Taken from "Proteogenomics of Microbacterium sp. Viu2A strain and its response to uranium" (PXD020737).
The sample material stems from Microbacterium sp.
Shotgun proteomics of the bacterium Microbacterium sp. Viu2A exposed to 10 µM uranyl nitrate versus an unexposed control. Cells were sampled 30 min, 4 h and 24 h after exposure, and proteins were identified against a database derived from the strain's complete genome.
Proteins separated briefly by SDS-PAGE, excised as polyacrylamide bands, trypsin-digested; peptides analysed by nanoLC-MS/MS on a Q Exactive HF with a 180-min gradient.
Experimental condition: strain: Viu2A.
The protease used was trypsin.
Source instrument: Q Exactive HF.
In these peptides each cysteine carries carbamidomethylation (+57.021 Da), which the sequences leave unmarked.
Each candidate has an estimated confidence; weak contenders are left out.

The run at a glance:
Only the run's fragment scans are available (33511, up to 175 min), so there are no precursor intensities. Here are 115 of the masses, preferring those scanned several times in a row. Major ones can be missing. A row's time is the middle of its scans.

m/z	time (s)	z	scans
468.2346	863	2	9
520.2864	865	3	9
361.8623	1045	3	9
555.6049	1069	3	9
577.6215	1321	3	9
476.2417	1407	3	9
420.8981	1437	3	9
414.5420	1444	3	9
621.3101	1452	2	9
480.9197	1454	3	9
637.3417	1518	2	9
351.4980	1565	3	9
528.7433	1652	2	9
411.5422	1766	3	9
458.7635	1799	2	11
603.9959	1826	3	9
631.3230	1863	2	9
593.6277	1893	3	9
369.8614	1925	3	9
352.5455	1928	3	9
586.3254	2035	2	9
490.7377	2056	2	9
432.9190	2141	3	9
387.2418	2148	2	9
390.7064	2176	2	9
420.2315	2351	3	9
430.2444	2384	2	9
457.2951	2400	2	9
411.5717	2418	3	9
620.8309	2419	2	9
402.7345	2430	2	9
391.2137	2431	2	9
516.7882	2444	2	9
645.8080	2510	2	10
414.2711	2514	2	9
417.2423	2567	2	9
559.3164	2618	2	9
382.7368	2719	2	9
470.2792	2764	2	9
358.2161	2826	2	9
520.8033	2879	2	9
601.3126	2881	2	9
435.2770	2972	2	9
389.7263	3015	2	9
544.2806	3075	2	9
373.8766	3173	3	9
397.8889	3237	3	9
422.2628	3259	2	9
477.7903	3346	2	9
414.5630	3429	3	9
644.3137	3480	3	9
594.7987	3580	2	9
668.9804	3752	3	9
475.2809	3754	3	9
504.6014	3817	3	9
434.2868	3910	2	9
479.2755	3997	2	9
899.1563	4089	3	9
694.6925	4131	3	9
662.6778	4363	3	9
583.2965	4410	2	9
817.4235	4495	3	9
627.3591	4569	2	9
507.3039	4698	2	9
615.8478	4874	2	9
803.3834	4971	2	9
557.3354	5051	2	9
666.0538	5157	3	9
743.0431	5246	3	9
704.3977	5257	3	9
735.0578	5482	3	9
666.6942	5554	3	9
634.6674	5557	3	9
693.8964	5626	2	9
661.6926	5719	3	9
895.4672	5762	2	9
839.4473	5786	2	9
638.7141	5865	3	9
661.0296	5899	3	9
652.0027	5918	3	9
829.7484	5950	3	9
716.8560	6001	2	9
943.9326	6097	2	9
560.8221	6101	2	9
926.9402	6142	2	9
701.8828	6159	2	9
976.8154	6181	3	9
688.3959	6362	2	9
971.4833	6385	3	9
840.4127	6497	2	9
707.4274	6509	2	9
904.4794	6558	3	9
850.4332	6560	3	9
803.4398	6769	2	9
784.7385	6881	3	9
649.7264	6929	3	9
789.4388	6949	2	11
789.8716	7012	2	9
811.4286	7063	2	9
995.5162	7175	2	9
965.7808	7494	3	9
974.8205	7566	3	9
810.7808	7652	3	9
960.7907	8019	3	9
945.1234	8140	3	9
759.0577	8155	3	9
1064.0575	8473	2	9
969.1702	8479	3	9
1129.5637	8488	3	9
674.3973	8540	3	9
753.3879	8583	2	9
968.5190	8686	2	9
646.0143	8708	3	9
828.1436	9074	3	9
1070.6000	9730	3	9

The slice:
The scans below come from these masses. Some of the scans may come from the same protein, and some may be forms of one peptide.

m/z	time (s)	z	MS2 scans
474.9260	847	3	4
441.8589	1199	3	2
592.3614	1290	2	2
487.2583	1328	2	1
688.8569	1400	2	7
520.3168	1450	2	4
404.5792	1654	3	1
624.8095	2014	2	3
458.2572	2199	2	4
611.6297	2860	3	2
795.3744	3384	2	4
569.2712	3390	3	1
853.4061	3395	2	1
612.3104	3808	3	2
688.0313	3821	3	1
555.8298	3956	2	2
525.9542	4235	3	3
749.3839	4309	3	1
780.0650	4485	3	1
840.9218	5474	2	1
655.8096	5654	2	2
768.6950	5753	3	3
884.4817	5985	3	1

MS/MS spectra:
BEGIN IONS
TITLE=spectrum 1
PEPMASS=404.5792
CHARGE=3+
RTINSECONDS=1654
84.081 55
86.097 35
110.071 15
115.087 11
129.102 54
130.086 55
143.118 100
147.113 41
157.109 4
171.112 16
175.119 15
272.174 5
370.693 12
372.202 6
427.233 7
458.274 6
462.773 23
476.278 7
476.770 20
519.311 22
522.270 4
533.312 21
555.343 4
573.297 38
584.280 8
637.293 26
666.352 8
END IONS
Top hit: RNTPDRLVLK (very strong, 99%)
Protein: 50S ribosomal protein L33 (rpmG, A0ACD4B5S9, Microbacterium maritypicum)
Explained peaks: 84.081 -> Imm-K-NH3; 86.097 -> Imm-L/I; 129.102 -> y1-H2O; 130.086 -> y1-NH3; 147.113 -> y1; 370.693 -> b6^2; 372.202 -> b3; 427.233 -> b7^2; 462.773 -> y8-NH3^2; 476.770 -> b8^2; 519.311 -> y9-H2O^2; 533.312 -> b9^2; 584.280 -> b5

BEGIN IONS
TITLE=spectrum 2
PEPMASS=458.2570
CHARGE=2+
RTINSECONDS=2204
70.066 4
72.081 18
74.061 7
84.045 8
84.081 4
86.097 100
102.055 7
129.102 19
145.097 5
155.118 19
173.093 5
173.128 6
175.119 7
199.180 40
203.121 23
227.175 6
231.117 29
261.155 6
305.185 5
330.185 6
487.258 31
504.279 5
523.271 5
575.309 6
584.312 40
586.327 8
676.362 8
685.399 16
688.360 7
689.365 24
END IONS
Top hit: VMVVPGSAR (very strong, 99%)
Protein: 3-isopropylmalate dehydratase large subunit (leuC, A0ACD4B1P6, Microbacterium maritypicum)
Explained peaks: 70.066 -> Imm-P; 72.081 -> Imm-V; 175.119 -> y1; 203.121 -> a2; 231.117 -> b2; 330.185 -> b3; 487.258 -> y5; 586.327 -> y6; 685.399 -> y7

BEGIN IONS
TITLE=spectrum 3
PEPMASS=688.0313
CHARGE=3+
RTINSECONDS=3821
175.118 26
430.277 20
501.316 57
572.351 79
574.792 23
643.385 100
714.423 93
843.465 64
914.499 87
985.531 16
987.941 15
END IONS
Top hit: VKQAQHAANEAAEAAAAALAR (strong, 90%)
Protein: Serine--tRNA ligase (serS, A0A4Y4B7L3, Microbacterium maritypicum)
Explained peaks: 175.118 -> y1; 430.277 -> y4; 501.316 -> y5; 572.351 -> y6; 574.792 -> b11^2; 643.385 -> y7; 714.423 -> y8; 843.465 -> y9; 914.499 -> y10; 985.531 -> y11

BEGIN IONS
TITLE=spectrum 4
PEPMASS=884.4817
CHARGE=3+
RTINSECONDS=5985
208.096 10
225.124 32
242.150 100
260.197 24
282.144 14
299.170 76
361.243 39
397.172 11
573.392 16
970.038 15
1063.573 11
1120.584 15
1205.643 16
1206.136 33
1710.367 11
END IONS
Top hit: IQGLDGEVDLEIRPGVQSGDVLTIK (strong, 90%)
Protein: Molecular chaperone DnaJ (dnaJ, A0ACD4BAN5, Microbacterium maritypicum)
Explained peaks: 225.124 -> b2-NH3; 242.150 -> b2; 260.197 -> y2; 282.144 -> b3-NH3; 299.170 -> b3; 361.243 -> y3; 573.392 -> y5; 970.038 -> y18^2; 1120.584 -> y21^2; 1205.643 -> y23^2; 1206.136 -> y23^2 isotope

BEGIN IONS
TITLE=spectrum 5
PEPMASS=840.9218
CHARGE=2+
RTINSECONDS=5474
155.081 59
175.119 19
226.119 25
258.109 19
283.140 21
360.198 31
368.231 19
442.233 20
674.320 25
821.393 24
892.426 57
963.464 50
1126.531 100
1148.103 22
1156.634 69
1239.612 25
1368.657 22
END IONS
Top hit: LAQEIYAAFAAGDGAGR (very strong, 99%)
Protein: 3-hydroxyisobutyrate dehydrogenase (MLI01_23000, A0A4Y4B6D2, Microbacterium maritypicum)
Explained peaks: 175.119 -> y1; 258.109 -> int QE; 360.198 -> y4; 442.233 -> b4; 674.320 -> y8; 821.393 -> y9; 892.426 -> y10; 963.464 -> y11; 1126.531 -> y12; 1239.612 -> y13; 1368.657 -> y14

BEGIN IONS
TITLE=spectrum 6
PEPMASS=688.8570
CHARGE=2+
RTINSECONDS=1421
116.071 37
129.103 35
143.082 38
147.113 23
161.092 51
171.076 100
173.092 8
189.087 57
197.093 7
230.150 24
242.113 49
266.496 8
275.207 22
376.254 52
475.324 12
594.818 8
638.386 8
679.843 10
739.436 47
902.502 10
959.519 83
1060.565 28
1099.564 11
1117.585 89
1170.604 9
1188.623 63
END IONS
Top hit: STAGTGYTYVTKK (very strong, 99%)
Protein: 50S ribosomal protein L33 (rpmG, A0ACD4B5S9, Microbacterium maritypicum)
Explained peaks: 129.103 -> y1-H2O; 147.113 -> y1; 161.092 -> a2; 171.076 -> b2-H2O; 173.092 -> int TA; 189.087 -> b2; 230.150 -> int TK; 242.113 -> b3-H2O; 275.207 -> y2; 376.254 -> y3; 475.324 -> y4; 594.818 -> y11^2; 638.386 -> y5; 679.843 -> precursor-H2O^2; 739.436 -> y6; 902.502 -> y7; 959.519 -> y8; 1060.565 -> y9; 1117.585 -> y10; 1170.604 -> y11-H2O; 1188.623 -> y11

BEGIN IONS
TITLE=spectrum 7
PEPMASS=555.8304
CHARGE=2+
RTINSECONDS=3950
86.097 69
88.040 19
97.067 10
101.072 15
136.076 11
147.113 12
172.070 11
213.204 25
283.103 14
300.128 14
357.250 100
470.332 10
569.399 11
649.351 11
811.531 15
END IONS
Top hit: NGQEIVIPLK (very strong, 99%)
Protein: Phosphoribosylformylglycinamidine synthase subunit PurQ (purQ, A0A4Y4B8N4, Microbacterium maritypicum)
Explained peaks: 86.097 -> Imm-L/I; 101.072 -> Imm-Q; 147.113 -> y1; 172.070 -> b2; 283.103 -> b3-NH3; 300.128 -> b3; 357.250 -> y3; 470.332 -> y4; 569.399 -> y5; 811.531 -> y7

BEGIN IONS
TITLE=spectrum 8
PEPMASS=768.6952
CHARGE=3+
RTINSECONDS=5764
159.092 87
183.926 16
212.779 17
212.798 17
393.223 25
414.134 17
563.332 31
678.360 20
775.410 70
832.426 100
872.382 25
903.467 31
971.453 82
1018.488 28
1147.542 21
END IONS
Top hit: EHGFGSGSLVWEDAGPDAVAFR (strong, 90%)
Protein: Glycoside hydrolase family 13 protein (F6W70_11525, A0AAD3ZY46, Microbacterium maritypicum)
Explained peaks: 159.092 -> Imm-W; 393.223 -> y3; 563.332 -> y5; 678.360 -> y6; 775.410 -> y7; 832.426 -> y8; 872.382 -> b9; 903.467 -> y9; 971.453 -> b10; 1018.488 -> y10; 1147.542 -> y11

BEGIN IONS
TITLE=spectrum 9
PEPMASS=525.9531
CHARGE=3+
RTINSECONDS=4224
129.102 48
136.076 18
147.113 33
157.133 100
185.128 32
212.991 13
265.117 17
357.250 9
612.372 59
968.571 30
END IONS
Top hit: ALEYMDLKPGTPLK (strong, 90%)
Protein: 3-isopropylmalate dehydratase large subunit (leuC, A0ACD4B1P6, Microbacterium maritypicum)
Explained peaks: 129.102 -> y1-H2O; 136.076 -> Imm-Y; 147.113 -> y1; 157.133 -> a2; 185.128 -> b2; 357.250 -> y3; 612.372 -> y6; 968.571 -> y9

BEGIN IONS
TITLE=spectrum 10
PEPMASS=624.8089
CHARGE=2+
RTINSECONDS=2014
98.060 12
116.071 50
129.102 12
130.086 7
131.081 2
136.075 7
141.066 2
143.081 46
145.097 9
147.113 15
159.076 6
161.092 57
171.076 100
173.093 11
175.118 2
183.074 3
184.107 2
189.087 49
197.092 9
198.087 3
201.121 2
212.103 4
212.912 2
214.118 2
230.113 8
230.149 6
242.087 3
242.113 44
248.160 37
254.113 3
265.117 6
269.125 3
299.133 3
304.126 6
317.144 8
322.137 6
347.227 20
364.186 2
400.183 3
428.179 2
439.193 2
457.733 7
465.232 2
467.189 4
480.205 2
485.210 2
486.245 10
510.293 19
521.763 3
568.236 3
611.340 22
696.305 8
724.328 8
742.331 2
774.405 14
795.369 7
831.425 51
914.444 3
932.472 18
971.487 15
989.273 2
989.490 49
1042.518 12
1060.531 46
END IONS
Relative to scan 6, this peptide measures about 128.10 Da lighter. Recurring here: scan 6's b2 and y1. Shifted by that mass: that scan's y3 to 248.160 (y2 here), y4 to 347.227 (y3 here), y5 to 510.293 (y4 here), y6 to 611.340 (y5 here), y7 to 774.405 (y6 here).
Top hit: STAGTGYTYVTK (very strong, 99%)
Protein: 50S ribosomal protein L33 (rpmG, A0ACD4B5S9, Microbacterium maritypicum)
Explained peaks: 129.102 -> y1-H2O; 130.086 -> y1-NH3; 131.081 -> int GT-CO; 136.075 -> Imm-Y; 141.066 -> int GT-H2O; 145.097 -> int TA-CO; 147.113 -> y1; 159.076 -> int GT; 161.092 -> a2; 171.076 -> b2-H2O; 173.093 -> int TA; 189.087 -> b2; 201.121 -> int VT; 212.103 -> int TAG-H2O; 230.113 -> int TAG; 230.149 -> y2-H2O; 242.113 -> b3-H2O; 248.160 -> y2; 265.117 -> int YT; 299.133 -> b4-H2O; 317.144 -> b4; 322.137 -> int TGY; 347.227 -> y3; 364.186 -> int TYV; 400.183 -> b5-H2O; 428.179 -> int YTY; 457.733 -> y8-H2O^2; 465.232 -> int TYVT; 486.245 -> y9-H2O^2; 510.293 -> y4; 521.763 -> y10-H2O^2; 611.340 -> y5; 774.405 -> y6; 831.425 -> y7; 932.472 -> y8; 971.487 -> y9-H2O; 989.490 -> y9; 1042.518 -> y10-H2O; 1060.531 -> y10

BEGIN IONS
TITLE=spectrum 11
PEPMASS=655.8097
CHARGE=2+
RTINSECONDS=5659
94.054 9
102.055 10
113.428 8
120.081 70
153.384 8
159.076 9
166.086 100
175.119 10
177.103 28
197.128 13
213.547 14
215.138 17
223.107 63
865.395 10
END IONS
Top hit: GTLSSPSDLTEGF (strong, 90%)
Protein: 3-isopropylmalate dehydratase large subunit (leuC, A0ACD4B1P6, Microbacterium maritypicum)
Explained peaks: 102.055 -> Imm-E; 120.081 -> Imm-F; 159.076 -> b2; 166.086 -> y1; 197.128 -> int TL-H2O; 215.138 -> int TL; 223.107 -> y2; 865.395 -> y8

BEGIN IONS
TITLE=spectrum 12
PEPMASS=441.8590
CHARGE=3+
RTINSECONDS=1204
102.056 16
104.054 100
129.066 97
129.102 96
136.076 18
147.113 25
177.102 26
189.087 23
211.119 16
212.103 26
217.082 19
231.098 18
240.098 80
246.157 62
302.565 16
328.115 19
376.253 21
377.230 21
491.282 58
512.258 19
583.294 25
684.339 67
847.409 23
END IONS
Top hit: MDTEYTAHEAR (very strong, 99%)
Protein: Cell division initiation protein (MLI01_26730, A0A4Y4B7L8, Microbacterium maritypicum)
Explained peaks: 102.056 -> Imm-E; 104.054 -> Imm-M; 136.076 -> Imm-Y; 246.157 -> y2; 512.258 -> y4; 583.294 -> y5; 684.339 -> y6; 847.409 -> y7

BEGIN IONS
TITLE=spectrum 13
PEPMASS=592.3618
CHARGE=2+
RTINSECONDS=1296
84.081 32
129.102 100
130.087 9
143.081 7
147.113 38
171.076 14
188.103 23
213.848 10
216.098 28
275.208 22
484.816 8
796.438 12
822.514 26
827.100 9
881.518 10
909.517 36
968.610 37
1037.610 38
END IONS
Top hit: NTPDRLVLKK (strong, 90%)
Protein: 50S ribosomal protein L33 (rpmG, A0ACD4B5S9, Microbacterium maritypicum)
Explained peaks: 84.081 -> Imm-K-NH3; 129.102 -> y1-H2O; 130.087 -> y1-NH3; 147.113 -> y1; 188.103 -> a2; 216.098 -> b2; 275.208 -> y2; 484.816 -> y8^2; 796.438 -> b7; 881.518 -> a8; 909.517 -> b8; 1037.610 -> b9

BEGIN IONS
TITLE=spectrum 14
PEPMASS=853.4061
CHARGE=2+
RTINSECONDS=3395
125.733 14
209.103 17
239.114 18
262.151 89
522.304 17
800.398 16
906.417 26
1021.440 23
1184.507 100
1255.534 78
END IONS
Top hit: LVTHAYDVLSDDDSR (strong, 90%)
Protein: Molecular chaperone DnaJ (dnaJ, A0ACD4BAN5, Microbacterium maritypicum)
Explained peaks: 209.103 -> int HA; 239.114 -> int TH; 262.151 -> y2; 522.304 -> b5; 800.398 -> b7; 906.417 -> y8; 1021.440 -> y9; 1184.507 -> y10; 1255.534 -> y11

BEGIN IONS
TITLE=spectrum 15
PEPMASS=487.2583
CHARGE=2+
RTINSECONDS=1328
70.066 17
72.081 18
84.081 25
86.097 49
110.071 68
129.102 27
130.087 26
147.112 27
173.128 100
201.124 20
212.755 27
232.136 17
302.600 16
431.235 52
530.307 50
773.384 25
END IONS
Top hit: SLNEVAQGR (very strong, 99%)
Protein: L-glyceraldehyde 3-phosphate reductase (mgrA, A0ACD4B2X3, Microbacterium maritypicum)
Explained peaks: 72.081 -> Imm-V; 86.097 -> Imm-L/I; 173.128 -> a2; 201.124 -> b2; 232.136 -> y2; 431.235 -> y4; 530.307 -> y5; 773.384 -> y7

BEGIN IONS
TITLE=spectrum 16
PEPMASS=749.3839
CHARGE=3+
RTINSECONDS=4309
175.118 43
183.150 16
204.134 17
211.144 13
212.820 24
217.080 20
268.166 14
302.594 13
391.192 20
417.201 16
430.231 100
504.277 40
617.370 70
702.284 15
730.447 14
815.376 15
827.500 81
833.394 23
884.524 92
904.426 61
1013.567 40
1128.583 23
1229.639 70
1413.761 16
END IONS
Top hit: GAHSEHTIAITDEGPIILTDR (very strong, 99%)
Protein: Methionine aminopeptidase (map_2, A0A4Y4B6L1, Microbacterium maritypicum)
Explained peaks: 175.118 -> y1; 183.150 -> int PI-CO; 211.144 -> int PI; 268.166 -> int GPI; 391.192 -> y3; 417.201 -> b8^2; 504.277 -> y4; 617.370 -> y5; 702.284 -> b7-H2O; 730.447 -> y6; 815.376 -> b8-H2O; 827.500 -> y7; 833.394 -> b8; 884.524 -> y8; 904.426 -> b9; 1013.567 -> y9; 1128.583 -> y10; 1229.639 -> y11; 1413.761 -> y13

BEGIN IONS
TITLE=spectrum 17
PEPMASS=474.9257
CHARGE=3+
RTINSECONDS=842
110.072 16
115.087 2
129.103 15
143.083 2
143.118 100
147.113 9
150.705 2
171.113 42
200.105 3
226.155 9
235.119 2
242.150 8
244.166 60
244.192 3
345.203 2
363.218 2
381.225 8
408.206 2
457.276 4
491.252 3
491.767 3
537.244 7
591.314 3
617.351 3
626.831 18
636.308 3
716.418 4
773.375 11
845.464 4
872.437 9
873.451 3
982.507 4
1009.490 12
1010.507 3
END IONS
Top hit: AVAAGAHEVHVHPK (very strong, 99%)
Protein: 3-keto-5-aminohexanoate cleavage protein (F6W70_15805, A0AAD3ZXN5, Microbacterium maritypicum)
Explained peaks: 110.072 -> Imm-H; 115.087 -> int AA-CO; 129.103 -> y1-H2O; 143.083 -> int AA; 143.118 -> a2; 147.113 -> y1; 171.113 -> b2; 200.105 -> int AAG; 226.155 -> y2-H2O; 235.119 -> int HP; 242.150 -> b3; 244.166 -> y2; 381.225 -> y3; 491.767 -> y8^2; 591.314 -> y11^2; 617.351 -> y5; 626.831 -> y12^2; 716.418 -> y6; 845.464 -> y7

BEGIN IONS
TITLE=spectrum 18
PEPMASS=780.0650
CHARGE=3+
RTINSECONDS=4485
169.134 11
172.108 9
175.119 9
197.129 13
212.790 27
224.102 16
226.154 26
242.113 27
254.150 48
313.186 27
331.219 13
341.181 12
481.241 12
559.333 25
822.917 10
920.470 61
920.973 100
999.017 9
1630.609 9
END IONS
Top hit: SASPGVPVGVTTGAWAEPDVERR (weak, 60%); none of these (weak, 40%)
Protein: 3-keto-5-aminohexanoate cleavage protein (F6W70_15805, A0AAD3ZXN5, Microbacterium maritypicum), if the peptide is right
Explained peaks: 175.119 -> y1; 224.102 -> int SPG-H2O; 242.113 -> int SPG; 254.150 -> int PGV; 331.219 -> y2; 341.181 -> int SPGV; 481.241 -> b6-H2O; 559.333 -> y4; 920.470 -> y17^2; 920.973 -> y17^2 isotope

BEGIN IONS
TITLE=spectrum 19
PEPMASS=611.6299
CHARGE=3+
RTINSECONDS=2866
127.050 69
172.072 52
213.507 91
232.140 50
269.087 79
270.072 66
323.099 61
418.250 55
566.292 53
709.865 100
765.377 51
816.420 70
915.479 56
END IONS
Top hit: GNDQSTVDVALEADRSR (strong, 90%)
Protein: Serine--tRNA ligase (serS, A0A4Y4B7L3, Microbacterium maritypicum)
Explained peaks: 172.072 -> b2; 269.087 -> b3-H2O; 270.072 -> b3-NH3; 418.250 -> y3; 566.292 -> y10^2; 709.865 -> y13^2; 765.377 -> y14-NH3^2

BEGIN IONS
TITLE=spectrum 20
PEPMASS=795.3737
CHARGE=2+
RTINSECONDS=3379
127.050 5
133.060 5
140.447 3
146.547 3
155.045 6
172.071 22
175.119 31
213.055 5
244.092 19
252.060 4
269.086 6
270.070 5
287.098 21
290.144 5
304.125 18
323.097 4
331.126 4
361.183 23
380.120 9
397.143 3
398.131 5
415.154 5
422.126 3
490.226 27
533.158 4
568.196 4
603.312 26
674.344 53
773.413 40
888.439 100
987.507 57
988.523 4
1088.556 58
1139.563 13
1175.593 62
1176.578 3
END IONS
Top hit: GNDQSTVDVALEADR (very strong, 99%)
Protein: Serine--tRNA ligase (serS, A0A4Y4B7L3, Microbacterium maritypicum)
Explained peaks: 155.045 -> b2-NH3; 172.071 -> b2; 175.119 -> y1; 244.092 -> int DQ; 269.086 -> b3-H2O; 270.070 -> b3-NH3; 287.098 -> b3; 290.144 -> y2; 331.126 -> int DQS; 361.183 -> y3; 397.143 -> b4-H2O; 398.131 -> b4-NH3; 415.154 -> b4; 490.226 -> y4; 603.312 -> y5; 674.344 -> y6; 773.413 -> y7; 888.439 -> y8; 987.507 -> y9; 1088.556 -> y10; 1175.593 -> y11

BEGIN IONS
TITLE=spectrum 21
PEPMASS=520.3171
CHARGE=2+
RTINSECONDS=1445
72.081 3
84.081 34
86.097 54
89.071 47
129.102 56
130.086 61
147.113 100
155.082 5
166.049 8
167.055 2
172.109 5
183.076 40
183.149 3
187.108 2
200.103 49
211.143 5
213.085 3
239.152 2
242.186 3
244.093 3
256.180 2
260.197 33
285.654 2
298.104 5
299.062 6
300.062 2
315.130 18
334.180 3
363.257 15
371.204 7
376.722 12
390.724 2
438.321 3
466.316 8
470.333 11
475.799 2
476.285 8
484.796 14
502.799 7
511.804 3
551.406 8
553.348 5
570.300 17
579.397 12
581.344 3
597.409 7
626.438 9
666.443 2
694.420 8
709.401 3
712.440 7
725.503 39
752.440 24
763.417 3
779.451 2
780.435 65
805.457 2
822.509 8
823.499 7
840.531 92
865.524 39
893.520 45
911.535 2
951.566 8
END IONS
Top hit: AQDVRPIIK (very strong, 99%)
Protein: 50S ribosomal protein L33 (rpmG, A0ACD4B5S9, Microbacterium maritypicum)
Explained peaks: 72.081 -> Imm-V; 84.081 -> Imm-K-NH3; 86.097 -> Imm-L/I; 129.102 -> y1-H2O; 130.086 -> y1-NH3; 147.113 -> y1; 172.109 -> a2; 183.076 -> b2-NH3; 183.149 -> int PI-CO; 200.103 -> b2; 211.143 -> int PI; 242.186 -> y2-H2O; 244.093 -> int QD; 260.197 -> y2; 285.654 -> b5^2; 298.104 -> b3-NH3; 315.130 -> b3; 334.180 -> b6^2; 363.257 -> y6^2; 371.204 -> int DVR; 390.724 -> b7^2; 466.316 -> int VRPI; 470.333 -> y4; 476.285 -> y8-NH3^2; 484.796 -> y8^2; 511.804 -> precursor-NH3^2; 570.300 -> b5; 626.438 -> y5; 725.503 -> y6; 752.440 -> a7; 763.417 -> b7-NH3; 780.435 -> b7; 823.499 -> y7-NH3; 840.531 -> y7; 865.524 -> a8; 893.520 -> b8; 951.566 -> y8-NH3

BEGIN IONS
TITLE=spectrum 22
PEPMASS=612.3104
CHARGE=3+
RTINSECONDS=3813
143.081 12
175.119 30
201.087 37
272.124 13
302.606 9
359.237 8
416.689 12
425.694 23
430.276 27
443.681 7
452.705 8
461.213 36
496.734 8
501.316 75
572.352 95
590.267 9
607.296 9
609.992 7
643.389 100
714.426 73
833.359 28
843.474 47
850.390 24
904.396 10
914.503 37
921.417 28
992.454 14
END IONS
Relative to scan 3, the neutral mass is about 227.16 Da lighter. The peaks in common include scan 3's y1, y4, y5, y6, y7, y8, y9 and y10. Moved by the same mass, divided by the ion's charge: scan 3's b11^2 to 461.213 (b9^2 here).
Top hit: QAQHAANEAAEAAAAALAR (very strong, 99%)
Protein: Serine--tRNA ligase (serS, A0A4Y4B7L3, Microbacterium maritypicum)
Explained peaks: 143.081 -> int AA; 175.119 -> y1; 201.087 -> int EA; 272.124 -> int EAA; 359.237 -> y3; 416.689 -> b8-H2O^2; 425.694 -> b8^2; 430.276 -> y4; 461.213 -> b9^2; 496.734 -> b10^2; 501.316 -> y5; 572.352 -> y6; 590.267 -> b6-NH3; 607.296 -> b6; 643.389 -> y7; 714.426 -> y8; 833.359 -> b8-NH3; 843.474 -> y9; 850.390 -> b8; 904.396 -> b9-NH3; 914.503 -> y10; 921.417 -> b9; 992.454 -> b10

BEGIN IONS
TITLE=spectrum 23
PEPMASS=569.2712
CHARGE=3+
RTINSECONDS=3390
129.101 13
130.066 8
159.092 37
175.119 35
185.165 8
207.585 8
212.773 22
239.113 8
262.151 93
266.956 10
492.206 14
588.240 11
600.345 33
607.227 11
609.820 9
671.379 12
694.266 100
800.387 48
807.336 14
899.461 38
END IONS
Top hit: LVTHAYDVLSDDDSR (very strong, 99%)
Protein: Molecular chaperone DnaJ (dnaJ, A0ACD4BAN5, Microbacterium maritypicum)
Explained peaks: 175.119 -> y1; 185.165 -> a2; 239.113 -> int TH; 262.151 -> y2; 492.206 -> y4; 607.227 -> y5; 694.266 -> y6; 800.387 -> b7; 807.336 -> y7; 899.461 -> b8

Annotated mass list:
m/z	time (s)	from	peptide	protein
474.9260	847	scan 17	AVAAGAHEVHVHPK	3-keto-5-aminohexanoate cleavage protein (A0AAD3ZXN5)
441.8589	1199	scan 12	MDTEYTAHEAR	Cell division initiation protein (A0A4Y4B7L8)
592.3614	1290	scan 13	NTPDRLVLKK	rpmG
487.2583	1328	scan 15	SLNEVAQGR	mgrA
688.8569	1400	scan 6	STAGTGYTYVTKK	rpmG
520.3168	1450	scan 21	AQDVRPIIK	rpmG
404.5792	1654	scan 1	RNTPDRLVLK	rpmG
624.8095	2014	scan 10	STAGTGYTYVTK	rpmG
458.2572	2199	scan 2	VMVVPGSAR	leuC
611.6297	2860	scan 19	GNDQSTVDVALEADRSR	serS
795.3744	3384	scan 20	GNDQSTVDVALEADR	serS
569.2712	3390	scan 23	LVTHAYDVLSDDDSR	dnaJ
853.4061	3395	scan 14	LVTHAYDVLSDDDSR	dnaJ
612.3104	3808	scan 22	QAQHAANEAAEAAAAALAR	serS
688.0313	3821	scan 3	VKQAQHAANEAAEAAAAALAR	serS
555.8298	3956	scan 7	NGQEIVIPLK	purQ
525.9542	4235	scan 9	ALEYMDLKPGTPLK	leuC
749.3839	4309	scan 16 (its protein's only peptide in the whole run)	GAHSEHTIAITDEGPIILTDR	Methionine aminopeptidase (A0A4Y4B6L1) (rests on one peptide)
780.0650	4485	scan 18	SASPGVPVGVTTGAWAEPDVERR (uncertain)	3-keto-5-aminohexanoate cleavage protein (A0AAD3ZXN5), if the peptide is right
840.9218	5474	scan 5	LAQEIYAAFAAGDGAGR	3-hydroxyisobutyrate dehydrogenase (A0A4Y4B6D2)
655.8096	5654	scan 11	GTLSSPSDLTEGF	leuC
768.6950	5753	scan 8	EHGFGSGSLVWEDAGPDAVAFR	Glycoside hydrolase family 13 protein (A0AAD3ZY46)
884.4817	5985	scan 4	IQGLDGEVDLEIRPGVQSGDVLTIK	dnaJ

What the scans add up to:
- Scans 1, 6, 10, 13 and 21: 5 peptides of 50S ribosomal protein L33 (rpmG, A0ACD4B5S9, Microbacterium maritypicum). These scans cover residues 5-13, 16-28 and 31-41 of its 56 residues.
- Scans 2, 9 and 11: 3 peptides of 3-isopropylmalate dehydratase large subunit (leuC, A0ACD4B1P6, Microbacterium maritypicum). These scans cover residues 334-347, 385-393 and 469-481 of its 481 residues.
- Scans 3, 19, 20 and 22: 4 peptides of Serine--tRNA ligase (serS, A0A4Y4B7L3, Microbacterium maritypicum). These scans cover residues 22-38 and 81-101 of its 438 residues.
- Scans 4, 14 and 23: 2 peptides of Molecular chaperone DnaJ (dnaJ, A0ACD4BAN5, Microbacterium maritypicum). These scans cover residues 46-60 and 280-304 of its 371 residues.